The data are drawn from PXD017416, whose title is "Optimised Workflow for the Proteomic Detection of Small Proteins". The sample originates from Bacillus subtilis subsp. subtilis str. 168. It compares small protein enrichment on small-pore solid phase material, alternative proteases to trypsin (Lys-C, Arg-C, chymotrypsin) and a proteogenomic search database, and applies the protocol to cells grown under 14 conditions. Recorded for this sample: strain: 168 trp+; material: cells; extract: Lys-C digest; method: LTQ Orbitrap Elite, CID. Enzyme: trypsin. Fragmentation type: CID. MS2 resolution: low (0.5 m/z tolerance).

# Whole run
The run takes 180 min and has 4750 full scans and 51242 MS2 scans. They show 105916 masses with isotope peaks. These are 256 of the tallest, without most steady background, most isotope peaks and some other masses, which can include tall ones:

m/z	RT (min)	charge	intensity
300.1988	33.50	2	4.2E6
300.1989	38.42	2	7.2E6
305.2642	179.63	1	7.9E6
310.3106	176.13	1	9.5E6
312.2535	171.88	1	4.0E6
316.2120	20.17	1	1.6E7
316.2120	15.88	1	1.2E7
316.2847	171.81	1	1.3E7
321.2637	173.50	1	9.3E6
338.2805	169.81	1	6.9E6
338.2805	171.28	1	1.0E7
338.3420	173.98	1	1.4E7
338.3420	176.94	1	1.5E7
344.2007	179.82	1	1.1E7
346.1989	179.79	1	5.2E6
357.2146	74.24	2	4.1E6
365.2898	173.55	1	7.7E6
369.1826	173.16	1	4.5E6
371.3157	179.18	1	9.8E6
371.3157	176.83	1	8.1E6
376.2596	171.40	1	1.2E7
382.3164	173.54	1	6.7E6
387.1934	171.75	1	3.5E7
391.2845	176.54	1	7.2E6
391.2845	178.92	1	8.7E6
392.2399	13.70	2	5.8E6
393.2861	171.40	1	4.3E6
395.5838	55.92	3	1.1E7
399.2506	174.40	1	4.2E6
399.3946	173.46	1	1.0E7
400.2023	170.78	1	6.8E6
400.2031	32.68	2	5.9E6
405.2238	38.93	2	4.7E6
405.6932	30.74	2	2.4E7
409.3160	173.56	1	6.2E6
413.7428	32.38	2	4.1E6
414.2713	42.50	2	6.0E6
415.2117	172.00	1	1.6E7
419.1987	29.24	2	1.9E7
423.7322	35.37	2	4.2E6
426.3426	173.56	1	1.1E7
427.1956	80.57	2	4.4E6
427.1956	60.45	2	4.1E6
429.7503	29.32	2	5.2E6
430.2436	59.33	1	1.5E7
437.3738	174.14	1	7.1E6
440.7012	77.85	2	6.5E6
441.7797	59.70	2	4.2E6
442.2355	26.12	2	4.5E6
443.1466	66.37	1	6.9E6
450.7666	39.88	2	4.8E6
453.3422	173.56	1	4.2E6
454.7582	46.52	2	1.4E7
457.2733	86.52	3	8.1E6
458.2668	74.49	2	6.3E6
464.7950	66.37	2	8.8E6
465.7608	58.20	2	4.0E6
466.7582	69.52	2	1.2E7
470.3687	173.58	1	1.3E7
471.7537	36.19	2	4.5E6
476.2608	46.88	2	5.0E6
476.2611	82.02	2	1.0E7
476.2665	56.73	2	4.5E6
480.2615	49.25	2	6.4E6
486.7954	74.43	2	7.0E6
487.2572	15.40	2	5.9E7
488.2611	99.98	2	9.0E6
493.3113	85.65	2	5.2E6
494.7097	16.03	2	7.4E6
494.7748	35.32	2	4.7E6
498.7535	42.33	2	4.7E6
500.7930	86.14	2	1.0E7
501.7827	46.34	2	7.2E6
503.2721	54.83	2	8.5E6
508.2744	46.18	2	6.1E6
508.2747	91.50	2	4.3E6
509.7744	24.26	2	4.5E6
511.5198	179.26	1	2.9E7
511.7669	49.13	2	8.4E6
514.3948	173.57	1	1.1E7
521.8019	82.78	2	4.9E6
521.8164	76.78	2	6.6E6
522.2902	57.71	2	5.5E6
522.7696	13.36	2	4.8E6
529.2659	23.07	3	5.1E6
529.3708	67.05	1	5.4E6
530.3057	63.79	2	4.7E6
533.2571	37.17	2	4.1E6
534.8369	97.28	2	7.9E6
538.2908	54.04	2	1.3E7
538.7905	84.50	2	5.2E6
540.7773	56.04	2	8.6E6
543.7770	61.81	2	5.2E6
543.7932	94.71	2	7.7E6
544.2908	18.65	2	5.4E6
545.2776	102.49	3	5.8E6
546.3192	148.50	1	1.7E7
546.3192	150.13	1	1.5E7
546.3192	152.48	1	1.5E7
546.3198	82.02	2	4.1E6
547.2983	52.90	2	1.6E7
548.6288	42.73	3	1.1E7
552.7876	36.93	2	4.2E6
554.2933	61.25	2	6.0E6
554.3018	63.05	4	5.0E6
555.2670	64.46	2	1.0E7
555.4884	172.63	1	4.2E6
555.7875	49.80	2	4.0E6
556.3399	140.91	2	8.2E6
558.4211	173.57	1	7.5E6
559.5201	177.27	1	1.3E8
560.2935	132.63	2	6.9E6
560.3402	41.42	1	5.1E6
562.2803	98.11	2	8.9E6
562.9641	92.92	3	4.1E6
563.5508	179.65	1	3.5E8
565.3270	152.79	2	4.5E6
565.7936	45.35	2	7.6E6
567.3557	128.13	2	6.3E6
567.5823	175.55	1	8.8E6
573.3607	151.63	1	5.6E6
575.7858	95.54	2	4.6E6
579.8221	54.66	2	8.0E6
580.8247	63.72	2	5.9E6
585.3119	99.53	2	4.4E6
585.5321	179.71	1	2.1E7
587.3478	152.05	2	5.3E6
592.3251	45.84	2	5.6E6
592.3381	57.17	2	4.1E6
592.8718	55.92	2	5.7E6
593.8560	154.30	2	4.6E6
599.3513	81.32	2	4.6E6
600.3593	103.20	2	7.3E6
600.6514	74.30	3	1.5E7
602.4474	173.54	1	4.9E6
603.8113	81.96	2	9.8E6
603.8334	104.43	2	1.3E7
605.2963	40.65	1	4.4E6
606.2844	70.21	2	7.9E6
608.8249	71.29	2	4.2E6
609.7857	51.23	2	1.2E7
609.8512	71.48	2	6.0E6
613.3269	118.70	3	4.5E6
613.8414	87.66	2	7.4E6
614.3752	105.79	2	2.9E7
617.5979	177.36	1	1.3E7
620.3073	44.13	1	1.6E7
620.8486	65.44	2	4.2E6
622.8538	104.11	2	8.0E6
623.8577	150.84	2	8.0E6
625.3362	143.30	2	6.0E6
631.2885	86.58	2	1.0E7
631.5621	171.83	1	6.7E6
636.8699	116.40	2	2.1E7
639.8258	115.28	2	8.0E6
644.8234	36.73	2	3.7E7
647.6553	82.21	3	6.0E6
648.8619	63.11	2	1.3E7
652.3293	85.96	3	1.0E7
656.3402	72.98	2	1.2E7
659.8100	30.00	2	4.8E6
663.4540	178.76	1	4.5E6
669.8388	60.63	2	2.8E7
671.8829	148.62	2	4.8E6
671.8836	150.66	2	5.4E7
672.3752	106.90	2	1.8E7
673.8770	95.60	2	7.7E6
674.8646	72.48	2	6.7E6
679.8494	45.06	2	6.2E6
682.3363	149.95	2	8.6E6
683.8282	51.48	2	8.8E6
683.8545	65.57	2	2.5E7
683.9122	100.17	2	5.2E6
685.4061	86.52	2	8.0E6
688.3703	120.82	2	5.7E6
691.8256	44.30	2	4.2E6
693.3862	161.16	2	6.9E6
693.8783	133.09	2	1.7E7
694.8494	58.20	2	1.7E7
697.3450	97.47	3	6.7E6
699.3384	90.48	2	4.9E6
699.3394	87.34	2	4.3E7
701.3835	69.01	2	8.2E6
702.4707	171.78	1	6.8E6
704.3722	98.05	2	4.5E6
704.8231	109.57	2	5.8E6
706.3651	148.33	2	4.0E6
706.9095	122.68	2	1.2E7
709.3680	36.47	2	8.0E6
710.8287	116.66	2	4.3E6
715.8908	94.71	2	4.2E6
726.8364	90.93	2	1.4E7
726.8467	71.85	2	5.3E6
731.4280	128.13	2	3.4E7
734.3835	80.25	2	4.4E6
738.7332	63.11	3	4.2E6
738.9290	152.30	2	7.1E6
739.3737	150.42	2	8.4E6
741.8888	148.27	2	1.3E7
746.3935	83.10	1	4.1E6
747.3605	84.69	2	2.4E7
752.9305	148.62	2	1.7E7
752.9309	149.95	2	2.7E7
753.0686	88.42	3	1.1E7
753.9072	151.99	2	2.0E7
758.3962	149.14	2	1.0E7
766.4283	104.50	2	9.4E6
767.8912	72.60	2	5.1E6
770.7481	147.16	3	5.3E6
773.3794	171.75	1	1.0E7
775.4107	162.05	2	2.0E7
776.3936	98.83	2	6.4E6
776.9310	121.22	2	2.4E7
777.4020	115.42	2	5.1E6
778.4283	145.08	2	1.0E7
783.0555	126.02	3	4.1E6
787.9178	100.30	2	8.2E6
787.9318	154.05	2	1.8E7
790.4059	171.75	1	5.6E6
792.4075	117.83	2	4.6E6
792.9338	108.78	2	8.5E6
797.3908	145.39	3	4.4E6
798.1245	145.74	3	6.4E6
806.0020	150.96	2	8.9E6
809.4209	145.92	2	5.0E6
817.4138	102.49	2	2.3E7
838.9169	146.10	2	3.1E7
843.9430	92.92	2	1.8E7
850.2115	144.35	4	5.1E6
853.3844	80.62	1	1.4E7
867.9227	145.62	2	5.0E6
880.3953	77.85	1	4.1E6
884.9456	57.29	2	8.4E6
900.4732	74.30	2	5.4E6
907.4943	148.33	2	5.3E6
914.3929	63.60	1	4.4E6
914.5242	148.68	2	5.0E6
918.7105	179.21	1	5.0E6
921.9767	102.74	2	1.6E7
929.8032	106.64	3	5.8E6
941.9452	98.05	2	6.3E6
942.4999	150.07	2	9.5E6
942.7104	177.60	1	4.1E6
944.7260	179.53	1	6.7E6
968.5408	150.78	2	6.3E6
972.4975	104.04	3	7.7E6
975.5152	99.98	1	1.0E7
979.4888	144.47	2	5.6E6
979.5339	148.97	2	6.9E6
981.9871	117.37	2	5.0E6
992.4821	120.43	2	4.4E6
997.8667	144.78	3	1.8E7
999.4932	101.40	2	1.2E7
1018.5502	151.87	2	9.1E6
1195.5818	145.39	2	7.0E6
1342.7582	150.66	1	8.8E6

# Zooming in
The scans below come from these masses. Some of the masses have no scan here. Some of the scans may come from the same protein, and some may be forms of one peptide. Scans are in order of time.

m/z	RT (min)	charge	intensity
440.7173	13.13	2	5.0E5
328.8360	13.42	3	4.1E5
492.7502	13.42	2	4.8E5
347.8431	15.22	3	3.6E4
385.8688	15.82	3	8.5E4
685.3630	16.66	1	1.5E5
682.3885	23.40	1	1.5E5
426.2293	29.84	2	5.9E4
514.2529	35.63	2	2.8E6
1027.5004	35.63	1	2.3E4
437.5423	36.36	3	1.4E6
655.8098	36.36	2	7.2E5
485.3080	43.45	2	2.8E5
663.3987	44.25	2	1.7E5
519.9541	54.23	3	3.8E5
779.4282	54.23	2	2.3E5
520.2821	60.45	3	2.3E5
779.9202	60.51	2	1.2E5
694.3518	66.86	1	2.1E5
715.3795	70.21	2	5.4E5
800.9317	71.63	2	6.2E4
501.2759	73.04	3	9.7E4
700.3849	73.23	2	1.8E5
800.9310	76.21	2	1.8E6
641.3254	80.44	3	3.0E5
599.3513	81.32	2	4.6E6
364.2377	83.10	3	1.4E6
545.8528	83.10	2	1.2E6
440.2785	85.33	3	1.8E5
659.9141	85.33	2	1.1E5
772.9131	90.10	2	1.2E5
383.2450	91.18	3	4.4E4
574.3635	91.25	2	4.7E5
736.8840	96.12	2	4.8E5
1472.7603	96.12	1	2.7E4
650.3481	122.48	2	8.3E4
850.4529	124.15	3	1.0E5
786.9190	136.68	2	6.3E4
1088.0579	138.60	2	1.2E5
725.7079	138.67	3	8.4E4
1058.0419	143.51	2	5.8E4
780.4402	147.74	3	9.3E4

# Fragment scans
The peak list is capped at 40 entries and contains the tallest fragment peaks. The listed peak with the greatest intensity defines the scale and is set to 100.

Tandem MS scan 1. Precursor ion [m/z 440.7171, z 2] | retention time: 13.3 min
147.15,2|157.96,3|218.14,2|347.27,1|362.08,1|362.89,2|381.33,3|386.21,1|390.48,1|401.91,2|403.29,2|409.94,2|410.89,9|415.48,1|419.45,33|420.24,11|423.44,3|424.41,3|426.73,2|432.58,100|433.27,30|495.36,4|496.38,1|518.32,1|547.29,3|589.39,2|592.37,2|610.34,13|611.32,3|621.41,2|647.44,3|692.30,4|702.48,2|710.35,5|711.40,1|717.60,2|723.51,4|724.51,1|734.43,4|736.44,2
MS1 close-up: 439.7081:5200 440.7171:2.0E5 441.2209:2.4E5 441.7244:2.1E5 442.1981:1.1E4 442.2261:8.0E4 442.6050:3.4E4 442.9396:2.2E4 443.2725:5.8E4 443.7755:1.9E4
Sequences that fit: {"[Carbamyl]-NIDNPHK": "strong, 90%"}
Source protein: Glyceraldehyde-3-phosphate dehydrogenase 2 (gapB, O34425)
Marked peaks:
ion	m/z
y1	147.15
y3	381.33
y4	495.36
y5	610.34
y6	723.51
b6	734.43
y5-H2O	592.37
y4 M+1	496.38
y5 M+1	611.32
y6 M+1	724.51

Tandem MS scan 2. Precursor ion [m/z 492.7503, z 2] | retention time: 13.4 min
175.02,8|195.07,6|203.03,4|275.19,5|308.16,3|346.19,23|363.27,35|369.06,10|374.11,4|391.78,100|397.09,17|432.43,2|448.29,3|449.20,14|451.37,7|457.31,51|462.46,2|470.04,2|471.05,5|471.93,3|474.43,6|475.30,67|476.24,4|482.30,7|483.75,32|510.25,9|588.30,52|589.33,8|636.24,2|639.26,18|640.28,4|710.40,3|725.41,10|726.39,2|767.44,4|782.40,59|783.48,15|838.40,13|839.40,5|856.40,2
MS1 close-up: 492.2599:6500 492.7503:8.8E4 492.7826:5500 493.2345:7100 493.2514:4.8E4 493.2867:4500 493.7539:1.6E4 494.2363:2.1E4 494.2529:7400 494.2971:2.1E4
Sequences that fit: {"AMGHIEAGAK": "very strong, 99%"}
Source protein: Glyceraldehyde-3-phosphate dehydrogenase 2 (gapB, O34425)
Marked peaks:
ion	m/z
y3	275.19
y4	346.19
y5	475.30
y6	588.30
y7	725.41
y7^2	363.27
y8	782.40
y8^2	391.78
y9^2	457.31
b2	203.03
b4	397.09
b5	510.25
b6	639.26
b7	710.40
b8	767.44
b9	838.40
a2	175.02
a4	369.06
a5	482.30
precursor-H2O^2	483.75
y5 M+1	476.24
y6 M+1	589.33
b6 M+1	640.28
y7 M+1	726.39
y8 M+1	783.48
b9 M+1	839.40

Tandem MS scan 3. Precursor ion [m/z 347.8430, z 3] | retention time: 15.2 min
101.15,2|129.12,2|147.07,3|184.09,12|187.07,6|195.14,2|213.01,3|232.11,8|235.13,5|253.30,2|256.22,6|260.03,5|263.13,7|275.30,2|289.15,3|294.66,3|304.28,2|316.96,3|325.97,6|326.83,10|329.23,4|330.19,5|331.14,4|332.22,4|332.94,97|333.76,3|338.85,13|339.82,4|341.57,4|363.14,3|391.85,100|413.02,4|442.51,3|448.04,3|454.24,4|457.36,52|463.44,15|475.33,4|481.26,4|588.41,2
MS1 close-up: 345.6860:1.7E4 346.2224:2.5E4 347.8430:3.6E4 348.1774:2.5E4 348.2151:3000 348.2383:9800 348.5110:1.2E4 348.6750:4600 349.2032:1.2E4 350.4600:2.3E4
Compared with scan 2, this peptide measures about 57.02 Da heavier. The peaks in common include that scan's y5, y6, y8^2 and y9^2. Shifted by that mass: that scan's b2 to 260.03, b4 to 454.24.
Sequences that fit: {"[Carbamidomethyl]-AMGHIEAGAK": "moderate, 70%"}
Source protein: Glyceraldehyde-3-phosphate dehydrogenase 2 (gapB, O34425), if the peptide is right
Marked peaks:
ion	m/z
y1	147.07
y5	475.33
y6	588.41
y6^2	294.66
y8^2	391.85
y9^2	457.36
b2	260.03
b4	454.24
a1	101.15
a2	232.11
a3	289.15

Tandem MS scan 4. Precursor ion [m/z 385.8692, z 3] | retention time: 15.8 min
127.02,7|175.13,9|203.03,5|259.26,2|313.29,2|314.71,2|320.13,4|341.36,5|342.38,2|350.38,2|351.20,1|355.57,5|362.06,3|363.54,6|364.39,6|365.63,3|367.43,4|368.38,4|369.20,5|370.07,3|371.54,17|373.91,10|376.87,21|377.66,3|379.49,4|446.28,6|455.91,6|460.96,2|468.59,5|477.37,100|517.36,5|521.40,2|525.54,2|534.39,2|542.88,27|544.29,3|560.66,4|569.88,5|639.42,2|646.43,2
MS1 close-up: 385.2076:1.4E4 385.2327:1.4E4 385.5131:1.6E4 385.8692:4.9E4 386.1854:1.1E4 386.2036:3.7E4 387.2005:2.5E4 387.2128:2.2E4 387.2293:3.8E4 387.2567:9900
Relative to scan 2, this peptide measures about 171.10 Da heavier. The peaks in common include that scan's b2 and b6. Moved by the same mass, divided by the ion's charge: scan 2's y3 to 446.28 (y4 here), y4 to 517.36 (y5 here), y5 to 646.43 (y6 here), y8^2 to 477.37 (y9^2 here), y9^2 to 542.88 (y10^2 here).
Sequences that fit: {"AMGHIEAGAK[Carbamyl]K": "moderate, 70%", "AMGHIEAGAKK[Carbamyl]": "very weak, 15%"}
Source protein: Glyceraldehyde-3-phosphate dehydrogenase 2 (gapB, O34425)
Marked peaks for the first candidate:
ion	m/z
y4	446.28
y5	517.36
y6	646.43
y9^2	477.37
y10^2	542.88
b2	203.03
b6	639.42
b6^2	320.13
a2	175.13

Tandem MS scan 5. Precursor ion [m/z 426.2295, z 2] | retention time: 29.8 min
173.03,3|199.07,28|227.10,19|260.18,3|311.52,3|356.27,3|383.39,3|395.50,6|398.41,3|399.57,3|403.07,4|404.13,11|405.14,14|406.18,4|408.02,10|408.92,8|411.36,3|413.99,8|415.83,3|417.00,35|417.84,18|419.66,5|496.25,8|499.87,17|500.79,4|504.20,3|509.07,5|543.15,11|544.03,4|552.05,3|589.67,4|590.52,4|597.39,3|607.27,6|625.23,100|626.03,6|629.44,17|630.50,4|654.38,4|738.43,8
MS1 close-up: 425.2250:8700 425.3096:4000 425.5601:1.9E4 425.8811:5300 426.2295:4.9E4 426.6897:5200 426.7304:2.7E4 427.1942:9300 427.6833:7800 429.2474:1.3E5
Sequences that fit: {"IIEAYDK": "moderate, 70%"}
Source protein: PhoH-like protein (phoH, P46343), if the peptide is right
Marked peaks:
ion	m/z
y4	496.25
y5	625.23
y6	738.43
b2	227.10
b3	356.27
y5-H2O	607.27
a2	199.07
precursor-H2O^2	417.00

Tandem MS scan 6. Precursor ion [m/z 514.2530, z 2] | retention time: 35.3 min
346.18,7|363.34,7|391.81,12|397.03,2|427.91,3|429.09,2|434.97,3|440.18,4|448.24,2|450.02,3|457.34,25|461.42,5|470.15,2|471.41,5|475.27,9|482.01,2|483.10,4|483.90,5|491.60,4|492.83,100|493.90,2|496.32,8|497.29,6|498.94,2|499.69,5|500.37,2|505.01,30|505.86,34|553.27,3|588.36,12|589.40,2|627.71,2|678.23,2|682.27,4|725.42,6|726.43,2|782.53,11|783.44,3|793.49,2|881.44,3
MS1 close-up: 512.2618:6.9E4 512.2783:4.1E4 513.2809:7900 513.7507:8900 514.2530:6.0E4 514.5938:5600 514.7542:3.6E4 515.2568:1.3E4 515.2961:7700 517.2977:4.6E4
Compared with scan 2, this peptide measures about 43.01 Da heavier. Shared peaks include scan 2's y4, y5, y6, y7, y7^2, y8 and y8^2. Moved by the same mass: scan 2's b4 to 440.18, b5 to 553.27, b6 to 682.27, b9 to 881.44.
Sequences that fit: {"[Carbamyl]-AMGHIEAGAK": "strong, 85%"}
Source protein: Glyceraldehyde-3-phosphate dehydrogenase 2 (gapB, O34425)
Marked peaks:
ion	m/z
y4	346.18
y5	475.27
y6	588.36
y7	725.42
y7^2	363.34
y8	782.53
y8^2	391.81
b4	440.18
b5	553.27
b6	682.27
b9	881.44
y9^2 or y5-H2O	457.34
precursor-H2O^2	505.01
y6 M+1	589.40
y7 M+1	726.43
y8 M+1	783.44

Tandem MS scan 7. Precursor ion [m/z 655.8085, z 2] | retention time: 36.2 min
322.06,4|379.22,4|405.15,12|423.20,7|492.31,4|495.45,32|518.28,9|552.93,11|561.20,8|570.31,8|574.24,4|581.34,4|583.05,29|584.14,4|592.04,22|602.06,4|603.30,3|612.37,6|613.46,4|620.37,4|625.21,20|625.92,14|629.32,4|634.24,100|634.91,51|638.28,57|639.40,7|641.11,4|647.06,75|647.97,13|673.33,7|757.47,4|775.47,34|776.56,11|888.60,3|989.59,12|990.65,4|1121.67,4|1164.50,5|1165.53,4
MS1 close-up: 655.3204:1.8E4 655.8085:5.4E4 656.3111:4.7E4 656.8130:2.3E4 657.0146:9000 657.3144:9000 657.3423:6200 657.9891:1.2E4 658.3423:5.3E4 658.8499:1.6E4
Sequences that fit: {"[Carbamyl]-YDTIHGRYDK": "strong, 85%"}
Source protein: Glyceraldehyde-3-phosphate dehydrogenase 2 (gapB, O34425)
Marked peaks:
ion	m/z
y4	581.34
y5	638.28
y6	775.47
y7	888.60
y8	989.59
y8^2	495.45
y9^2	552.93
b2	322.06
b3	423.20
b5	673.33
b9	1164.50
b9^2	583.05
y5-H2O	620.37
y6-H2O	757.47
y6-H2O^2	379.22
b3-H2O	405.15
b4-H2O	518.28
precursor-H2O^2	647.06
y5 M+1	639.40
y6 M+1	776.56
y8 M+1	990.65
b9 M+1	1165.53

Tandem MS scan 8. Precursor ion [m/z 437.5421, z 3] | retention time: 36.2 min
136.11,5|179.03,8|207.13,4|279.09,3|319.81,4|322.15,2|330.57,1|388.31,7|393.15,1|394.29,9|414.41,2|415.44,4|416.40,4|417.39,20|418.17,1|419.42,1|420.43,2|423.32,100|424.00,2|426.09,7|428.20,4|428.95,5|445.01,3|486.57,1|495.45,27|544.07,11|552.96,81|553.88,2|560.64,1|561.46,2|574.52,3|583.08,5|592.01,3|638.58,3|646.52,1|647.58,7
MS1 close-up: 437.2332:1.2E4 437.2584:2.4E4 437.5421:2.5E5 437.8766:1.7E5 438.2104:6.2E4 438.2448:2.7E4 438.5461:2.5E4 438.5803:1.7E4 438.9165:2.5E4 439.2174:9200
Same neutral mass as scan 7, in a different charge state and at about the same time. Recurring here: scan 7's b3, b9^2, y5, y8^2 and y9^2.
Sequences that fit: {"[Carbamyl]-YDTIHGRYDK": "strong, 85%"}
Source protein: Glyceraldehyde-3-phosphate dehydrogenase 2 (gapB, O34425)
Marked peaks:
ion	m/z
y5	638.58
y5^2	319.81
y6^2	388.31
y7^2	445.01
y8^2	495.45
y9^2	552.96
b1	207.13
b3	423.32
b9^2	583.08
y9-H2O^2	544.07
a1	179.03
Imm-Y	136.11

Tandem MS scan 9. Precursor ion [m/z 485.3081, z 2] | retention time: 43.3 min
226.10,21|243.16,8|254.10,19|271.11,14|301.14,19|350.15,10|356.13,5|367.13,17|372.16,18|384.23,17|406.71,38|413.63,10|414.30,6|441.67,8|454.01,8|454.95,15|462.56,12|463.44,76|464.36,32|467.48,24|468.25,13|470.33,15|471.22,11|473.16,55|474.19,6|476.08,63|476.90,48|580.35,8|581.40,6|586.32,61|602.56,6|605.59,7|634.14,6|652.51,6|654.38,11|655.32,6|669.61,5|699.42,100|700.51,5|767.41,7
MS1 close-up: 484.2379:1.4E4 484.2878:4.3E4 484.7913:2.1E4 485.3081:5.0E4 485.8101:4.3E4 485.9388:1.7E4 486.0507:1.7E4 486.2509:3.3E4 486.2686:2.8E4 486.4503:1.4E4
Sequences that fit: {"K[Carbamyl]VILTAPGK": "moderate, 65%", "[Carbamyl]-KVILTAPGK": "very weak, 20%"}
Source protein: Glyceraldehyde-3-phosphate dehydrogenase 2 (gapB, O34425)
Marked peaks for the first candidate:
ion	m/z
y3	301.14
y4	372.16
y5	473.16
y6	586.32
y7	699.42
y7^2	350.15
b2	271.11
b3	384.23
b2-NH3	254.10
b3-NH3	367.13
b5-H2O	580.35
b6-NH3	652.51
a2	243.16
a3	356.13
precursor-H2O^2	476.08
y5 M+1	474.19
y7 M+1	700.51

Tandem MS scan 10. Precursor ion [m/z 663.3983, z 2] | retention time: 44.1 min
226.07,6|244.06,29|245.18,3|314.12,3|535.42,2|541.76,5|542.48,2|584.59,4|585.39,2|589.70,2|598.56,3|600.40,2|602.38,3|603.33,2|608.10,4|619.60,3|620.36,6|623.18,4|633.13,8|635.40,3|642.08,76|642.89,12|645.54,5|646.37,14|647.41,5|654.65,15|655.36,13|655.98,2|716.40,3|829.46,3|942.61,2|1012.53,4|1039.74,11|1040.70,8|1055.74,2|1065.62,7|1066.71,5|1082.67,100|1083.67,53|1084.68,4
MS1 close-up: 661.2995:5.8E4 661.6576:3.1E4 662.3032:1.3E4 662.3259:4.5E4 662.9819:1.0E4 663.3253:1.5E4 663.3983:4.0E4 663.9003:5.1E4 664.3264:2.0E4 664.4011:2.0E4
Sequences that fit: {"K[Carbamyl]VLLLNSRDPK": "weak, 55%", "[Carbamyl]-KVLLLNSRDPK": "very weak, 35%"}
Source protein: Glyceraldehyde-3-phosphate dehydrogenase 2 (gapB, O34425)
Marked peaks for the first candidate:
ion	m/z
y2	244.06
y5	602.38
y6	716.40
y7	829.46
y8	942.61
y9	1055.74
b9	1082.67
y2-H2O	226.07
b9-NH3	1065.62
precursor-H2O^2	654.65
precursor-NH3^2	655.36
b9-NH3 M+1	1066.71
b9 M+1	1083.67

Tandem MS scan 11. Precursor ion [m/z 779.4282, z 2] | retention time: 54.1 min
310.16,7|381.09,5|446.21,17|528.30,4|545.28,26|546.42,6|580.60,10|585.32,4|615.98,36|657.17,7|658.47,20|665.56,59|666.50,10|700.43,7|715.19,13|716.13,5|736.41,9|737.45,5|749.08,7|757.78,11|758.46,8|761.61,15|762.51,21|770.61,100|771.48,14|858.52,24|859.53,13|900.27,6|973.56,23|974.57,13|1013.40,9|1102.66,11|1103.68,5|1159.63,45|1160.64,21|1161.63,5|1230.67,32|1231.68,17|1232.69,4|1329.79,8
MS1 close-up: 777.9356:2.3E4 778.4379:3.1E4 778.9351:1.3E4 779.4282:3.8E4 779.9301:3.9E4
Sequences that fit: {"EVVAGEDSLIVNGKK": "very strong, 99%"}
Source protein: Glyceraldehyde-3-phosphate dehydrogenase 2 (gapB, O34425)
Marked peaks:
ion	m/z
y4	446.21
y5	545.28
y6	658.47
y7	771.48
y8	858.52
y9	973.56
y10	1102.66
y11	1159.63
y11^2	580.60
y12	1230.67
y12^2	615.98
y13	1329.79
y13^2	665.56
y14^2	715.19
b6	585.32
b7	700.43
b10	1013.40
y5-NH3	528.30
b3-H2O	310.16
b4-H2O	381.09
precursor-H2O^2	770.61
y5 M+1	546.42
y8 M+1	859.53
y9 M+1	974.57
y10 M+1	1103.68
y11 M+1	1160.64
y12 M+1	1231.68

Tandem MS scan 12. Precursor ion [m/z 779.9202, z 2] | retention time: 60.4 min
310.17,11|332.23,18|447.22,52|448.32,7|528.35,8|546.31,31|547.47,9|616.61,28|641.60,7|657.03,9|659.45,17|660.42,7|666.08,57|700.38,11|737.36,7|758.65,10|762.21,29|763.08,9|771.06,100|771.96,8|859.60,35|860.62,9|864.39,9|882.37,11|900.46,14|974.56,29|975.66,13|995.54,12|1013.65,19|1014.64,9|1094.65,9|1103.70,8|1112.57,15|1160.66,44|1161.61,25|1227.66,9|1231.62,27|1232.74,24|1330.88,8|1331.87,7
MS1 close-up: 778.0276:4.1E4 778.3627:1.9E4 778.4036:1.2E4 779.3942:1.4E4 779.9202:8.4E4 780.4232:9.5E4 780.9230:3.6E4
Sequences that fit: {"EVVAGEDSLIVN[Deamidated]GKK": "very strong, 98%"}
Source protein: Glyceraldehyde-3-phosphate dehydrogenase 2 (gapB, O34425)
Marked peaks:
ion	m/z
y3	332.23
y4	447.22
y5	546.31
y6	659.45
y8	859.60
y9	974.56
y10	1103.70
y11	1160.66
y12	1231.62
y12^2	616.61
y13	1330.88
y13^2	666.08
b7	700.38
b9	900.46
b10	1013.65
b11	1112.57
b12	1227.66
y5-H2O	528.35
y6-H2O	641.60
y13-H2O^2	657.03
b3-H2O	310.17
b9-H2O	882.37
b10-H2O	995.54
b11-H2O	1094.65
precursor-H2O^2	771.06
y4 M+1	448.32
y5 M+1	547.47
y6 M+1	660.42
y8 M+1	860.62
y9 M+1	975.66
b10 M+1	1014.64
y11 M+1	1161.61
y12 M+1	1232.74
y13 M+1	1331.87

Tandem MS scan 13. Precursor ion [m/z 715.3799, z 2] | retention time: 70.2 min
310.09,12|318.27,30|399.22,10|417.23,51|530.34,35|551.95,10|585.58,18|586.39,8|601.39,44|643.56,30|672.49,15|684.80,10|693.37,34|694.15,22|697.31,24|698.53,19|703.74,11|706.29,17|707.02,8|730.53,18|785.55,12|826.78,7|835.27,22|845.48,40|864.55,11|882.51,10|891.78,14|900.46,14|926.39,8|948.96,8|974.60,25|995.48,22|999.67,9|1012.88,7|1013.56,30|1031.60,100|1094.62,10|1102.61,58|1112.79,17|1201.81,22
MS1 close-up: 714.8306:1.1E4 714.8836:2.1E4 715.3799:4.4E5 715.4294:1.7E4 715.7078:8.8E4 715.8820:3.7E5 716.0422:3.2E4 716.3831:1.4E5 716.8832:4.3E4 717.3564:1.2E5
Relative to scan 11, this peptide measures about 128.10 Da lighter. Shared peaks include that scan's b10. Moved by the same mass: that scan's y4 to 318.27 (y3 here), y5 to 417.23 (y4 here), y6 to 530.34 (y5 here), y7 to 643.56 (y6 here), y8 to 730.53 (y7 here).
Sequences that fit: {"EVVAGEDSLIVNGK": "very strong, 99%"}
Source protein: Glyceraldehyde-3-phosphate dehydrogenase 2 (gapB, O34425)
Marked peaks:
ion	m/z
y3	318.27
y4	417.23
y5	530.34
y6	643.56
y7	730.53
y8	845.48
y9	974.60
y10	1031.60
y11	1102.61
y11^2	551.95
y12	1201.81
y12^2	601.39
b4	399.22
b9	900.46
b10	1013.56
b11	1112.79
b9-H2O	882.51
b10-H2O	995.48
b11-H2O	1094.62
precursor-H2O^2	706.29

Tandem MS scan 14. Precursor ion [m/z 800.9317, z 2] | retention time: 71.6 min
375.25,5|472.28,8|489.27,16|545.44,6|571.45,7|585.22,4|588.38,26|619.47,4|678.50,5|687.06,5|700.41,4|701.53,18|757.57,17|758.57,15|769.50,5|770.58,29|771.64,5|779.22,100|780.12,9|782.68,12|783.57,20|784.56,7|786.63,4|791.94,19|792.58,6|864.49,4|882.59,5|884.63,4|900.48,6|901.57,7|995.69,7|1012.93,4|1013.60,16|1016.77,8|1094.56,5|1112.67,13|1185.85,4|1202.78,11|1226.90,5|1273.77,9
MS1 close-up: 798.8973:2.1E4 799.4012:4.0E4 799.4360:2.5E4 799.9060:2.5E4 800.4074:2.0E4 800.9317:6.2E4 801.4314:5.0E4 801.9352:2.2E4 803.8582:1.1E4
Compared with scan 11, this peptide measures about 43.01 Da heavier. Shared peaks include that scan's b6, b7 and b10. Shifted by that mass: scan 11's y4 to 489.27, y5 to 588.38, y6 to 701.53, y8 to 901.57, y9 to 1016.77.
Sequences that fit: {"EVVAGEDSLIVNGK[Carbamyl]K": "strong, 90%"}
Source protein: Glyceraldehyde-3-phosphate dehydrogenase 2 (gapB, O34425)
Marked peaks:
ion	m/z
y3	375.25
y4	489.27
y5	588.38
y6	701.53
y8	901.57
y9	1016.77
y11	1202.78
y12	1273.77
y13^2	687.06
b6	585.22
b7	700.41
b9	900.48
b10	1013.60
b11	1112.67
y4-NH3	472.28
y5-NH3	571.45
y8-NH3	884.63
b8-H2O	769.50
b9-H2O	882.59
b10-H2O	995.69
b11-H2O	1094.56
precursor-H2O^2	791.94

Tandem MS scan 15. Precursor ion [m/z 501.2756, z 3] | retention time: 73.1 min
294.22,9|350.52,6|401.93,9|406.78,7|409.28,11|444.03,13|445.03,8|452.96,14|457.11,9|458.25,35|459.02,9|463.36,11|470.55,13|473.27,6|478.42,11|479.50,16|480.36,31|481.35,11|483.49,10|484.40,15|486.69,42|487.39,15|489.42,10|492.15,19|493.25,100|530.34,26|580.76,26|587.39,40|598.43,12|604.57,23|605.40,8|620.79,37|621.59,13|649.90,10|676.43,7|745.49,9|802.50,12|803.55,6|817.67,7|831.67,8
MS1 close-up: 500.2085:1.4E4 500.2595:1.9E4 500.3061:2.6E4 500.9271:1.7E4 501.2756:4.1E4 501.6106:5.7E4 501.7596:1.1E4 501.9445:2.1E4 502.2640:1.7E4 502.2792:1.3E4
Sequences that fit: {"RNDLVFGIGPAGTGK": "strong, 90%"}
Source protein: PhoH-like protein (phoH, P46343)
Marked peaks:
ion	m/z
y6	530.34
y7	587.39
y7^2	294.22
y10^2	452.96
b5	598.43
b6	745.49
b7	802.50
b7^2	401.93
b8^2	458.25
b9^2	486.69
b13^2	649.90
b7 M+1	803.55

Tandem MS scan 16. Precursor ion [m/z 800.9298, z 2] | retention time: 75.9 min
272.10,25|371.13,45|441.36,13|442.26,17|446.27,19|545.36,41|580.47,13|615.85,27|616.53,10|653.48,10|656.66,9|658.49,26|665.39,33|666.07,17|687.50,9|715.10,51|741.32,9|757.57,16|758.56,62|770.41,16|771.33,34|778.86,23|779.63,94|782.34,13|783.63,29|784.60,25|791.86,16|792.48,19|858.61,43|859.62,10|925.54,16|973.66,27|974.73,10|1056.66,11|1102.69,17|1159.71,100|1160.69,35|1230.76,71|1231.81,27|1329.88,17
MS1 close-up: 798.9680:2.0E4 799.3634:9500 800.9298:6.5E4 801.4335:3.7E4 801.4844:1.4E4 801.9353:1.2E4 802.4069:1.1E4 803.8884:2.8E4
Compared with scan 11, the neutral mass is about 43.00 Da heavier. Shared peaks include scan 11's y10, y11, y11^2, y12, y12^2, y13, y13^2 and y14^2. Moved by the same mass: that scan's b10 to 1056.66.
Sequences that fit: {"[Carbamyl]-EVVAGEDSLIVNGKK": "strong, 90%"}
Source protein: Glyceraldehyde-3-phosphate dehydrogenase 2 (gapB, O34425)
Marked peaks:
ion	m/z
y4	446.27
y5	545.36
y6	658.49
y8	858.61
y9	973.66
y10	1102.69
y11	1159.71
y11^2	580.47
y12	1230.76
y12^2	615.85
y13	1329.88
y13^2	665.39
y14^2	715.10
b2	272.10
b3	371.13
b4	442.26
b10	1056.66
y13-H2O^2	656.66
b9-H2O	925.54
precursor-H2O^2	791.86
y8 M+1	859.62
y9 M+1	974.73
y11 M+1	1160.69
y12 M+1	1231.81

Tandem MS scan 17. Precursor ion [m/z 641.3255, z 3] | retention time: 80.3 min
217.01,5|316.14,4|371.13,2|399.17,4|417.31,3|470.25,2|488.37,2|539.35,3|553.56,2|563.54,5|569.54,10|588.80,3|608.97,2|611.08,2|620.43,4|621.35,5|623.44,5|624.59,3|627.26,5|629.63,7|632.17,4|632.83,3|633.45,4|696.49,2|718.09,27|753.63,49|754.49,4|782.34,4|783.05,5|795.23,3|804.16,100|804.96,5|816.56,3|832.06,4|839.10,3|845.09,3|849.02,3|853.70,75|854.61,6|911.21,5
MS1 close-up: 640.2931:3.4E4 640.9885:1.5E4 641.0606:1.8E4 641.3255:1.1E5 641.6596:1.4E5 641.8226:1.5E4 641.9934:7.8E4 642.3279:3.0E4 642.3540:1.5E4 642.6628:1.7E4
Sequences that fit: {"TDVTAEEVNEAFK[Carbamyl]RAAK": "very weak, 35%"}
Source protein: Glyceraldehyde-3-phosphate dehydrogenase 2 (gapB, O34425), if the peptide is right
Marked peaks:
ion	m/z
y10^2	588.80
y12^2	718.09
y13^2	753.63
y14^2	804.16
y15^2	853.70
y15^3	569.54
y16^2	911.21
b2	217.01
b3	316.14
b4	417.31
b5	488.37
b4-H2O	399.17
b5-H2O	470.25

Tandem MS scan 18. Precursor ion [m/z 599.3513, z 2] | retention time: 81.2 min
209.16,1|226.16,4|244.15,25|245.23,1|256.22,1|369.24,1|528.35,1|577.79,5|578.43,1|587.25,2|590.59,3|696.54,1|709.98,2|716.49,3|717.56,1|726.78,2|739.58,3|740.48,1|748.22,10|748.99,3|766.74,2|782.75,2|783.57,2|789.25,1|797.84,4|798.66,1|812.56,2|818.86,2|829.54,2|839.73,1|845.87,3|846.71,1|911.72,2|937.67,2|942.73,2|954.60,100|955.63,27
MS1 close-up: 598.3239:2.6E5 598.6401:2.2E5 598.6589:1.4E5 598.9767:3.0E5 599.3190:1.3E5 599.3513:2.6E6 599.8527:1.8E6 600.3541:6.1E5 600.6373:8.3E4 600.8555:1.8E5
Sequences that fit: {"[Carbamyl]-VLLLNSRDPK": "strong, 90%"}
Source protein: Glyceraldehyde-3-phosphate dehydrogenase 2 (gapB, O34425)
Marked peaks:
ion	m/z
y2	244.15
y6	716.49
y7	829.54
b8	954.60
y2-H2O	226.16
b8-NH3	937.67
precursor-H2O^2	590.59
y6 M+1	717.56
b8 M+1	955.63

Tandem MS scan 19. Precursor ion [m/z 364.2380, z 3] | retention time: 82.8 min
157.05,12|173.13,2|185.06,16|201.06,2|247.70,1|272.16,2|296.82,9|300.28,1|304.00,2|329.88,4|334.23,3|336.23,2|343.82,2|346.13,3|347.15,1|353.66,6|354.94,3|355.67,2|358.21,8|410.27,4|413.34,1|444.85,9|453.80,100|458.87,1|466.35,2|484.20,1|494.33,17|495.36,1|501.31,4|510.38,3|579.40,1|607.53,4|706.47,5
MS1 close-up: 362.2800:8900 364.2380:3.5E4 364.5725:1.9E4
Sequences that fit: {"ALSLVLPHLK": "very strong, 99%"}
Source protein: Glyceraldehyde-3-phosphate dehydrogenase 2 (gapB, O34425)
Marked peaks:
ion	m/z
y4	494.33
y5	607.53
y6	706.47
y6^2	353.66
y7^2	410.27
y8^2	453.80
y9^2	510.38
b2	185.06
y8-H2O^2	444.85
y9-H2O^2	501.31
a2	157.05
precursor-H2O^3	358.21
y4 M+1	495.36

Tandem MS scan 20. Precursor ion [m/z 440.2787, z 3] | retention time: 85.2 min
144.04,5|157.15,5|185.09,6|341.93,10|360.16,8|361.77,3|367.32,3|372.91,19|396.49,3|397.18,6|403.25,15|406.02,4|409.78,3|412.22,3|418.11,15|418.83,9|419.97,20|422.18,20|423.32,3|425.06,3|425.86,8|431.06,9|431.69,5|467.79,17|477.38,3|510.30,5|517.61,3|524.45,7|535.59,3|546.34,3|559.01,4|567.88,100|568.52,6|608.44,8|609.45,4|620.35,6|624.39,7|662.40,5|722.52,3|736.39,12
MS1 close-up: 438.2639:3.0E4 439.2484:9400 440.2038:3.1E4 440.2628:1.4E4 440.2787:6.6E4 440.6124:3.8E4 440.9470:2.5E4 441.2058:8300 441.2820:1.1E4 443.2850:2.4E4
Against scan 19, the neutral mass is about 228.12 Da heavier. Recurring here: scan 19's b2. Shifted by that mass, divided by the ion's charge: that scan's y4 to 722.52 (y6 here), y6^2 to 467.79 (y8^2 here), y7^2 to 524.45 (y9^2 here), y8^2 to 567.88 (y10^2 here), y9^2 to 624.39 (y11^2 here).
Sequences that fit: {"ALSLVLPHLK[Carbamyl]GK": "weak, 55%", "ALSLVLPHLKGK[Carbamyl]": "very weak, 30%"}
Source protein: Glyceraldehyde-3-phosphate dehydrogenase 2 (gapB, O34425)
Marked peaks for the first candidate:
ion	m/z
y6	722.52
y6^2	361.77
y7^2	418.11
y8^2	467.79
y9^2	524.45
y10^2	567.88
y11^2	624.39
b2	185.09
b4-H2O	367.32
a2	157.15
b10^3 or y10-H2O^3	372.91

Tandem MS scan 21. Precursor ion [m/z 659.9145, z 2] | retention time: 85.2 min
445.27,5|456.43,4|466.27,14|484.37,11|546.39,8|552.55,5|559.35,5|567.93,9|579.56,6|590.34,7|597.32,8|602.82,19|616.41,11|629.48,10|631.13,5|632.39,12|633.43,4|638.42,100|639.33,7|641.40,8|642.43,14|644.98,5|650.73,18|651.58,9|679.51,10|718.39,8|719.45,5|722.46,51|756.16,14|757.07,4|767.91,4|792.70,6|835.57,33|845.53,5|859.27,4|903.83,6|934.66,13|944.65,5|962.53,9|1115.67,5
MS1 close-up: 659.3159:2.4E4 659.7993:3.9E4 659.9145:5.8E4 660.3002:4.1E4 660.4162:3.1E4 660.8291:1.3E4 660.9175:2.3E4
Relative to scan 19, this peptide measures about 228.12 Da heavier. Moved by the same mass, divided by the ion's charge: that scan's y4 to 722.46 (y6 here), y5 to 835.57 (y7 here), y6 to 934.66 (y8 here), y8^2 to 567.93 (y10^2 here).
Sequences that fit: {"ALSLVLPHLK[Carbamyl]GK": "moderate, 80%"}
Source protein: Glyceraldehyde-3-phosphate dehydrogenase 2 (gapB, O34425), if the peptide is right
Marked peaks:
ion	m/z
y6	722.46
y7	835.57
y8	934.66
y10^2	567.93
b5	484.37
b6	597.32
b9	944.65
b10	1115.67
b5-H2O	466.27
b6-H2O	579.56
a5	456.43
precursor-H2O^2	650.73

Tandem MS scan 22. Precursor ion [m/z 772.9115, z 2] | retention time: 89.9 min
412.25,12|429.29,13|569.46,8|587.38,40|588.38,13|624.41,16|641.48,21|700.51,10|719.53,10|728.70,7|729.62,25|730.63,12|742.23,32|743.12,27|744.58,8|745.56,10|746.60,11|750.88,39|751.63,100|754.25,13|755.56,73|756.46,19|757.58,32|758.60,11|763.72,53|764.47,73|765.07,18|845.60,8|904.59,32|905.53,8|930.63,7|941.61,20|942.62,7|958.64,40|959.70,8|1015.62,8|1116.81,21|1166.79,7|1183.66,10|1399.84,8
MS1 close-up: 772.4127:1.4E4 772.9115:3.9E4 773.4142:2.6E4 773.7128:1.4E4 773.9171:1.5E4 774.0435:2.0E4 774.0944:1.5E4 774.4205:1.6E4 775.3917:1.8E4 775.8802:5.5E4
Against scan 15, this peptide measures about 43.00 Da heavier. Recurring here: scan 15's y7. Shifted by that mass: scan 15's b5 to 641.48, b7 to 845.60.
Sequences that fit: {"[Carbamyl]-RNDLVFGIGPAGTGK": "moderate, 80%"}
Source protein: PhoH-like protein (phoH, P46343), if the peptide is right
Marked peaks:
ion	m/z
y7	587.38
y8	700.51
y9	757.58
y10	904.59
y12	1116.81
b3	429.29
b5	641.48
b7	845.60
b8	958.64
b9	1015.62
b11	1183.66
y7-H2O	569.46
b3-NH3	412.25
b5-NH3	624.41
b8-NH3	941.61
b11-NH3	1166.79
a8	930.63
precursor-H2O^2	763.72
y7 M+1	588.38
y9 M+1	758.60
y10 M+1	905.53
b8-NH3 M+1	942.62
b8 M+1	959.70

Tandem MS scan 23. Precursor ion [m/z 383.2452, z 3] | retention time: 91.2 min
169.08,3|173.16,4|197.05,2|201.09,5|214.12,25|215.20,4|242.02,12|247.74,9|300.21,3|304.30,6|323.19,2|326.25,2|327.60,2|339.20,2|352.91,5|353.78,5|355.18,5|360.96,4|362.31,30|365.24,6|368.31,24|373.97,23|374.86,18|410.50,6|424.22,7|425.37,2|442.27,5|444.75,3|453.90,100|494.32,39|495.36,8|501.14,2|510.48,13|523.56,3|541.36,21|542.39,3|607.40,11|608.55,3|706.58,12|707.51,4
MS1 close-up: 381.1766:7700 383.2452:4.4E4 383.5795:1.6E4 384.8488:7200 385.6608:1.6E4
Relative to scan 19, the neutral mass is about 57.02 Da heavier. Shared peaks include that scan's y4, y5, y6, y7^2, y8^2 and y9^2. Shifted by that mass: that scan's b2 to 242.02.
Sequences that fit: {"[Carbamidomethyl]-ALSLVLPHLK": "strong, 85%"}
Source protein: Glyceraldehyde-3-phosphate dehydrogenase 2 (gapB, O34425)
Marked peaks:
ion	m/z
y4	494.32
y4^2	247.74
y5	607.40
y5^2	304.30
y6	706.58
y7^2	410.50
y8^2	453.90
y9^2	510.48
b2	242.02
b4	442.27
b5	541.36
b4-H2O	424.22
a2	214.12
b4-H2O M+1	425.37
y4 M+1	495.36
b5 M+1	542.39
y5 M+1	608.55
y6 M+1	707.51

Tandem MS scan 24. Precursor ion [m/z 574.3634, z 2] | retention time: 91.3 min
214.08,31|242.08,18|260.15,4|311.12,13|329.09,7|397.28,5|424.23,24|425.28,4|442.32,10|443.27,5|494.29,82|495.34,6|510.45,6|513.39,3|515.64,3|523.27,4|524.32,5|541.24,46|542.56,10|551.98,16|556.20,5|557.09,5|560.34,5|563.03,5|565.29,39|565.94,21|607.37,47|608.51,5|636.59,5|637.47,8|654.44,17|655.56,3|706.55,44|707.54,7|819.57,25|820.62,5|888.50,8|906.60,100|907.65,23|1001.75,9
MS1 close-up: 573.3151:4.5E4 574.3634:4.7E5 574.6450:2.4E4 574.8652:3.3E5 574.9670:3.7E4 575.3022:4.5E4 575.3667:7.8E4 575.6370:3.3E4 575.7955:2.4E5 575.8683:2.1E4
Same neutral mass as scan 23, at another charge and at about the same time. The peaks in common include that scan's b2, b4, b5, y4, y5, y6 and y9^2.
Sequences that fit: {"[Carbamidomethyl]-ALSLVLPHLK": "moderate, 70%"}
Source protein: Glyceraldehyde-3-phosphate dehydrogenase 2 (gapB, O34425), if the peptide is right
Marked peaks:
ion	m/z
y2	260.15
y3	397.28
y4	494.29
y5	607.37
y6	706.55
y7	819.57
y8	906.60
y9^2	510.45
b2	242.08
b3	329.09
b4	442.32
b5	541.24
b6	654.44
b8	888.50
b3-H2O	311.12
b4-H2O	424.23
b5-H2O	523.27
b5-NH3	524.32
a2	214.08
a5	513.39
b9 or y9-H2O	1001.75
precursor-H2O^2	565.29
y4 M+1	495.34
y5 M+1	608.51
b6 M+1	655.56
y6 M+1	707.54
y7 M+1	820.62
y8 M+1	907.65

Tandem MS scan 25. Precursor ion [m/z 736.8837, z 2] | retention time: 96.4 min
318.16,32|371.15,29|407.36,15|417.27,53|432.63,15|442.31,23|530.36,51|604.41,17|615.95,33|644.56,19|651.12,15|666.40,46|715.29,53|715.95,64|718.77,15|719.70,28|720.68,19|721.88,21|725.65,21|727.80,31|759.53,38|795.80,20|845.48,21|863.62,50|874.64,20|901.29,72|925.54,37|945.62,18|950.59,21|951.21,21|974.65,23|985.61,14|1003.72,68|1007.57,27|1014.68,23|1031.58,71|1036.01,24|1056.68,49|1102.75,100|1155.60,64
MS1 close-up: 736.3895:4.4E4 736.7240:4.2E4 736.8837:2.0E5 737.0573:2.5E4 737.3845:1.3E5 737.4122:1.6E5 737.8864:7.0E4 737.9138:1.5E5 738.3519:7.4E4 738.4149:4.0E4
Compared with scan 13, this peptide measures about 43.01 Da heavier. Recurring here: that scan's y3, y4, y5, y8, y9, y10 and y11. Moved by the same mass: scan 13's b4 to 442.31, b10 to 1056.68, b11 to 1155.60.
Sequences that fit: {"[Carbamyl]-EVVAGEDSLIVNGK": "strong, 85%"}
Source protein: Glyceraldehyde-3-phosphate dehydrogenase 2 (gapB, O34425)
Marked peaks:
ion	m/z
y3	318.16
y4	417.27
y5	530.36
y8	845.48
y9	974.65
y10	1031.58
y11	1102.75
y13^2	651.12
b3	371.15
b4	442.31
b10	1056.68
b11	1155.60
precursor-H2O^2	727.80

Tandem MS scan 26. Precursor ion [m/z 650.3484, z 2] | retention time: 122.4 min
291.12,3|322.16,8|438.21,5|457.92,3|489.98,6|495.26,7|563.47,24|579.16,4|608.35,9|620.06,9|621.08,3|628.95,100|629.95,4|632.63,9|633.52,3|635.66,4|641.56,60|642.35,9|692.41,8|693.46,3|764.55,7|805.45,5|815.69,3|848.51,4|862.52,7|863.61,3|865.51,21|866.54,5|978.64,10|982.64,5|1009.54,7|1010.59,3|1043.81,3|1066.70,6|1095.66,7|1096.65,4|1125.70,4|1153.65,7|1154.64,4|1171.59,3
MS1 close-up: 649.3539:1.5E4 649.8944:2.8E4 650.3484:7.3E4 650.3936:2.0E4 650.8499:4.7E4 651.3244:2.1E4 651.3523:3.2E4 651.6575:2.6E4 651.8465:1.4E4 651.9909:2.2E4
Sequences that fit: {"[Carbamyl]-MFLTRLGFGSK": "strong, 90%"}
Source protein: PhoH-like protein (phoH, P46343)
Marked peaks:
ion	m/z
y3	291.12
y4	438.21
y5	495.26
y6	608.35
y7	764.55
y8	865.51
y9	978.64
y9^2	489.98
y10	1125.70
y10^2	563.47
b2	322.16
b5	692.41
b6	805.45
b7	862.52
b8	1009.54
b9	1066.70
b10	1153.65
y8-NH3	848.51
precursor-H2O^2	641.56
b5 M+1	693.46
b7 M+1	863.61
y8 M+1	866.54
b8 M+1	1010.59
b10 M+1	1154.64

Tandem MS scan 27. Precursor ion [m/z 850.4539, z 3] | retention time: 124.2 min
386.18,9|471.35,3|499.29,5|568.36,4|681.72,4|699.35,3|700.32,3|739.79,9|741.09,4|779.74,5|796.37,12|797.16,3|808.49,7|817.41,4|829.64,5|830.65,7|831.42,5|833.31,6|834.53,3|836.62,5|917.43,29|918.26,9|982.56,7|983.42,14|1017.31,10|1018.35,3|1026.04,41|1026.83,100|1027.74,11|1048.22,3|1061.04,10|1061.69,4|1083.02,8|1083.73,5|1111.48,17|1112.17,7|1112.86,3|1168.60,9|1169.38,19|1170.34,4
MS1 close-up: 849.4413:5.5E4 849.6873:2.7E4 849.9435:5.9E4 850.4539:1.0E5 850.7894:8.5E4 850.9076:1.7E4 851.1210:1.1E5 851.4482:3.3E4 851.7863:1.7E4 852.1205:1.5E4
Sequences that fit: {"[Carbamyl]-GIDGISMIELDQTDVVRHPLVAK": "strong, 85%"}
Source protein: PhoH-like protein (phoH, P46343)
Marked peaks:
ion	m/z
y13^2	739.79
y14^2	796.37
y16^2	917.43
y17^2	982.56
y18^2	1026.04
y19^2	1083.02
y20^2	1111.48
y21^2	1168.60
b4	386.18
b5	499.29
y18-H2O^2	1017.31
b7-H2O	699.35

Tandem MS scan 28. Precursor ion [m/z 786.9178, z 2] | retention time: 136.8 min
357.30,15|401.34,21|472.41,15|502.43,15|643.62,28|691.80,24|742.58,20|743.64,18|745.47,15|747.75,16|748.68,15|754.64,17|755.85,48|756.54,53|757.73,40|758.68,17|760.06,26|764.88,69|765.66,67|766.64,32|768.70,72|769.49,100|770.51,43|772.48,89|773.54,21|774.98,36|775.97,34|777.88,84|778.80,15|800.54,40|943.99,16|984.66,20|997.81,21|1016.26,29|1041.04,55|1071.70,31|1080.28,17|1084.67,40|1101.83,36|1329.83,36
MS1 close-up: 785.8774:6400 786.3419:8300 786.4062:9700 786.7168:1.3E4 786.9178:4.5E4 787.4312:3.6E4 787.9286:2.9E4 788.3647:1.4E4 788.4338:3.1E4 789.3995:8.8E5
Sequences that fit: {"[Carbamyl]-MIITGDVSQIDLPK": "strong, 85%"}
Source protein: PhoH-like protein (phoH, P46343)
Marked peaks:
ion	m/z
y3	357.30
y4	472.41
y7	800.54
y10	1071.70
y12^2	643.62
b3	401.34
b4	502.43
b7	773.54
b12	1329.83
b10-NH3	1084.67
a7	745.47
precursor-H2O^2	777.88

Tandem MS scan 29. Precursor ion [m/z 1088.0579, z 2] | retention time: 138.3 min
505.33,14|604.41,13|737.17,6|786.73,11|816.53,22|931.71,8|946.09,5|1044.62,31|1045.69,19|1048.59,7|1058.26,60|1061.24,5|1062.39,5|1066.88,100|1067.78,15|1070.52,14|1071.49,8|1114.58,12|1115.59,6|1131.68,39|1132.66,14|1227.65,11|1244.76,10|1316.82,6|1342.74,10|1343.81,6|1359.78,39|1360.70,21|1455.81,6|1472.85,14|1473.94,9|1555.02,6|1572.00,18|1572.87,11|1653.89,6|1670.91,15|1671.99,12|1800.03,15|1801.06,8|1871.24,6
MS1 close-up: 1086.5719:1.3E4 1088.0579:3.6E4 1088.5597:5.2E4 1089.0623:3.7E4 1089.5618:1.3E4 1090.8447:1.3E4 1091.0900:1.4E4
Sequences that fit: {"[Carbamyl]-QLPWREYDIDIVVEATGK": "moderate, 75%"}
Source protein: Glyceraldehyde-3-phosphate dehydrogenase 2 (gapB, O34425), if the peptide is right
Marked peaks:
ion	m/z
y5	505.33
y6	604.41
y8	816.53
y9	931.71
y10	1044.62
y16^2	946.09
b8	1131.68
b9	1244.76
b10	1359.78
b11	1472.85
b11^2	737.17
b12	1572.00
b12^2	786.73
b13	1670.91
b14	1800.03
b15	1871.24
b8-NH3	1114.58
b9-NH3	1227.65
b10-NH3	1342.74
b11-NH3	1455.81
b12-NH3	1555.02
b13-NH3	1653.89
y10 M+1	1045.69
b8-NH3 M+1	1115.59
b8 M+1	1132.66
b10-NH3 M+1	1343.81
b10 M+1	1360.70
b11 M+1	1473.94
b12 M+1	1572.87
b13 M+1	1671.99
b14 M+1	1801.06

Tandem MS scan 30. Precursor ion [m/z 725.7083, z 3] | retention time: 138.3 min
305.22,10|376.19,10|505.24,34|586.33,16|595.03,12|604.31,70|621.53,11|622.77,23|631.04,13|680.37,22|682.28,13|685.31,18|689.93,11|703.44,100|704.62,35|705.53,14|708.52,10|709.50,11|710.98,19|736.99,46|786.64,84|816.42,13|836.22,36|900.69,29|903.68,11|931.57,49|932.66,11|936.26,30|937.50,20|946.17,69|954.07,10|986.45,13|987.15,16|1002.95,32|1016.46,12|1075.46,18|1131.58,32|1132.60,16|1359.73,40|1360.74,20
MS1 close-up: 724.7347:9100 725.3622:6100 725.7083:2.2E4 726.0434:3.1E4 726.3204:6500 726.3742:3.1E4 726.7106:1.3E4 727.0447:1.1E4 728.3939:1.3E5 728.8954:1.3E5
Sequences that fit: {"[Carbamyl]-QLPWREYDIDIVVEATGK": "strong, 85%"}
Source protein: Glyceraldehyde-3-phosphate dehydrogenase 2 (gapB, O34425)
Marked peaks:
ion	m/z
y3	305.22
y4	376.19
y5	505.24
y6	604.31
y7	703.44
y8	816.42
y9	931.57
y16^2	946.17
y16^3	631.04
y17^2	1002.95
b7	1016.46
b8	1131.58
b9^2	622.77
b10	1359.73
b10^2	680.37
b11^2	736.99
b12^2	786.64
b13^2	836.22
b14^2	900.69
b15^2	936.26
b16^2	986.45
y6-H2O	586.33
y7 M+1	704.62
y9 M+1	932.66
b8 M+1	1132.60
b10 M+1	1360.74

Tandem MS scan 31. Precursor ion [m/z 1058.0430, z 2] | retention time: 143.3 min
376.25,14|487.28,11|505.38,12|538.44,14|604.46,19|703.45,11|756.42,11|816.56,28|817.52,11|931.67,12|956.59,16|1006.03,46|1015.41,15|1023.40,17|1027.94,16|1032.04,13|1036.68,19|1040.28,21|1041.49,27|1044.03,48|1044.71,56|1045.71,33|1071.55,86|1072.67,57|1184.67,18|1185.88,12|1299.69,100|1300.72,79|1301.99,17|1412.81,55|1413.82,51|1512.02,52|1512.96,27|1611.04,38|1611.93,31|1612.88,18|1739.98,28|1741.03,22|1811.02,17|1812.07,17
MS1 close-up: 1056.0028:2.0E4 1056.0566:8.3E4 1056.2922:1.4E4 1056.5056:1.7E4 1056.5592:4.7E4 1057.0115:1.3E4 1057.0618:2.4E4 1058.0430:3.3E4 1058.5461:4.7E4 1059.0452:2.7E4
Compared with scan 30, the neutral mass is about 60.03 Da lighter. The peaks in common include that scan's y4, y5, y6, y7, y8 and y9. Moved by the same mass, divided by the ion's charge: that scan's b7 to 956.59, b8 to 1071.55, b10 to 1299.69, b12^2 to 756.42.
Sequences that fit: {"[Gln->pyro-Glu]-QLPWREYDIDIVVEATGK": "very strong, 99%"}
Source protein: Glyceraldehyde-3-phosphate dehydrogenase 2 (gapB, O34425)
Marked peaks:
ion	m/z
y4	376.25
y5	505.38
y6	604.46
y7	703.45
y8	816.56
y9	931.67
y10	1044.71
b7	956.59
b8	1071.55
b9	1184.67
b10	1299.69
b11	1412.81
b12	1512.02
b12^2	756.42
b13	1611.04
b14	1739.98
b15	1811.02
y5-H2O	487.28
y8 M+1	817.52
y10 M+1	1045.71
b8 M+1	1072.67
b10 M+1	1300.72
b11 M+1	1413.82
b12 M+1	1512.96
b13 M+1	1611.93
b14 M+1	1741.03
b15 M+1	1812.07

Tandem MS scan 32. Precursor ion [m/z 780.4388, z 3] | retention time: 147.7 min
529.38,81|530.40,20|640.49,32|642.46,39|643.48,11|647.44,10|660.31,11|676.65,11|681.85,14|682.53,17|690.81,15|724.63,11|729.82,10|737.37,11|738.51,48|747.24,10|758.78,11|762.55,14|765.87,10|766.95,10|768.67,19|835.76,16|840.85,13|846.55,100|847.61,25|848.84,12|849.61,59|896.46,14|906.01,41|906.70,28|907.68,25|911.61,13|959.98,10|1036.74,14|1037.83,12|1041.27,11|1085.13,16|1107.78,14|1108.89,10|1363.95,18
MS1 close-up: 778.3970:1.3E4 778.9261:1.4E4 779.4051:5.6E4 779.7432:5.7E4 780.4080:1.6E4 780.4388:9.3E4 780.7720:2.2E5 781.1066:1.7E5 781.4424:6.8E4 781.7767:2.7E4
Sequences that fit: {"[Carbamyl]-IILTRPAVEAGESLGFLPGDLK": "very weak, 30%"}
Source protein: PhoH-like protein (phoH, P46343), if the peptide is right
Marked peaks:
ion	m/z
y5	529.38
y6	642.46
y8	846.55
b5	640.49
b9	1036.74
b10	1107.78
b12^2	647.44
b16^2	849.61
b17^2	906.01
b14-H2O^2	738.51
b13^2 or y20^3	690.81
y5 M+1	530.40
y6 M+1	643.48
y8 M+1	847.61
b9 M+1	1037.83
b10 M+1	1108.89

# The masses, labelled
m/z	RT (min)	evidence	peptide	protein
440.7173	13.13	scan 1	[Carbamyl]-NIDNPHK	gapB
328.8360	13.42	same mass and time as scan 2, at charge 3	AMGHIEAGAK	gapB
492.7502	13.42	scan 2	AMGHIEAGAK	gapB
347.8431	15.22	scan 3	[Carbamidomethyl]-AMGHIEAGAK (uncertain)	gapB, if the peptide is right
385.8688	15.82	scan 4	AMGHIEAGAK[Carbamyl]K (site uncertain)	gapB
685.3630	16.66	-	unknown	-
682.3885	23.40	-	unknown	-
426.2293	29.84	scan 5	IIEAYDK (uncertain)	phoH, if the peptide is right
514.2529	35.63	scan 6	[Carbamyl]-AMGHIEAGAK	gapB
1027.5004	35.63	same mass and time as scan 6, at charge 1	[Carbamyl]-AMGHIEAGAK	gapB
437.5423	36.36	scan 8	[Carbamyl]-YDTIHGRYDK	gapB
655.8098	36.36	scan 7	[Carbamyl]-YDTIHGRYDK	gapB
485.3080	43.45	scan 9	K[Carbamyl]VILTAPGK (site uncertain)	gapB
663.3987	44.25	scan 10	K[Carbamyl]VLLLNSRDPK (site uncertain)	gapB
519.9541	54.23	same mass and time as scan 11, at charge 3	EVVAGEDSLIVNGKK	gapB
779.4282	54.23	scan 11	EVVAGEDSLIVNGKK	gapB
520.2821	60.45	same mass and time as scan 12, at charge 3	EVVAGEDSLIVN[Deamidated]GKK	gapB
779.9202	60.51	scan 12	EVVAGEDSLIVN[Deamidated]GKK	gapB
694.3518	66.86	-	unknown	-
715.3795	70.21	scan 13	EVVAGEDSLIVNGK	gapB
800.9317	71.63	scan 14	EVVAGEDSLIVNGK[Carbamyl]K	gapB
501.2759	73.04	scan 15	RNDLVFGIGPAGTGK	phoH
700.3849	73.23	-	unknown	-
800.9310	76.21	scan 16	[Carbamyl]-EVVAGEDSLIVNGKK	gapB
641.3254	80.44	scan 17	TDVTAEEVNEAFK[Carbamyl]RAAK (only a guess)	gapB, if the peptide is right
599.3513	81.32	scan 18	[Carbamyl]-VLLLNSRDPK	gapB
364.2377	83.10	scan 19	ALSLVLPHLK	gapB
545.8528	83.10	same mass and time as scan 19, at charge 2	ALSLVLPHLK	gapB
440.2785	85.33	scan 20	ALSLVLPHLK[Carbamyl]GK (site uncertain)	gapB
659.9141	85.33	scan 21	ALSLVLPHLK[Carbamyl]GK (uncertain)	gapB, if the peptide is right
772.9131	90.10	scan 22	[Carbamyl]-RNDLVFGIGPAGTGK (uncertain)	phoH, if the peptide is right
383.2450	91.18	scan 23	[Carbamidomethyl]-ALSLVLPHLK	gapB
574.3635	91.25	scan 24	[Carbamidomethyl]-ALSLVLPHLK (uncertain)	gapB, if the peptide is right
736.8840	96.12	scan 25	[Carbamyl]-EVVAGEDSLIVNGK	gapB
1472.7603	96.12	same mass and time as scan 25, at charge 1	[Carbamyl]-EVVAGEDSLIVNGK	gapB
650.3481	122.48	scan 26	[Carbamyl]-MFLTRLGFGSK	phoH
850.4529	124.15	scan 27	[Carbamyl]-GIDGISMIELDQTDVVRHPLVAK	phoH
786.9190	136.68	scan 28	[Carbamyl]-MIITGDVSQIDLPK	phoH
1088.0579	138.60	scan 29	[Carbamyl]-QLPWREYDIDIVVEATGK (uncertain)	gapB, if the peptide is right
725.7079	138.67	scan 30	[Carbamyl]-QLPWREYDIDIVVEATGK	gapB
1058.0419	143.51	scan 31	[Gln->pyro-Glu]-QLPWREYDIDIVVEATGK	gapB
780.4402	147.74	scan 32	[Carbamyl]-IILTRPAVEAGESLGFLPGDLK (only a guess)	phoH, if the peptide is right

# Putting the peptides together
- Scans 1, 2, 4, 6, 7, 8, 9, 10, 11, 12, 13, 14, 16, 18, 19, 20, 23, 25, 30 and 31: 12 peptides of Glyceraldehyde-3-phosphate dehydrogenase 2 (gapB, O34425). These scans cover residues 47-99, 106-124, 187-193 and 215-226 of its 340 residues. Scans 3, 17, 21, 24 and 29 may belong here too.
- Scans 15, 26, 27 and 28: 4 peptides of PhoH-like protein (phoH, P46343). These scans cover residues 129-143, 249-273 and 288-310 of its 319 residues. Scans 5, 22 and 32 may belong here too.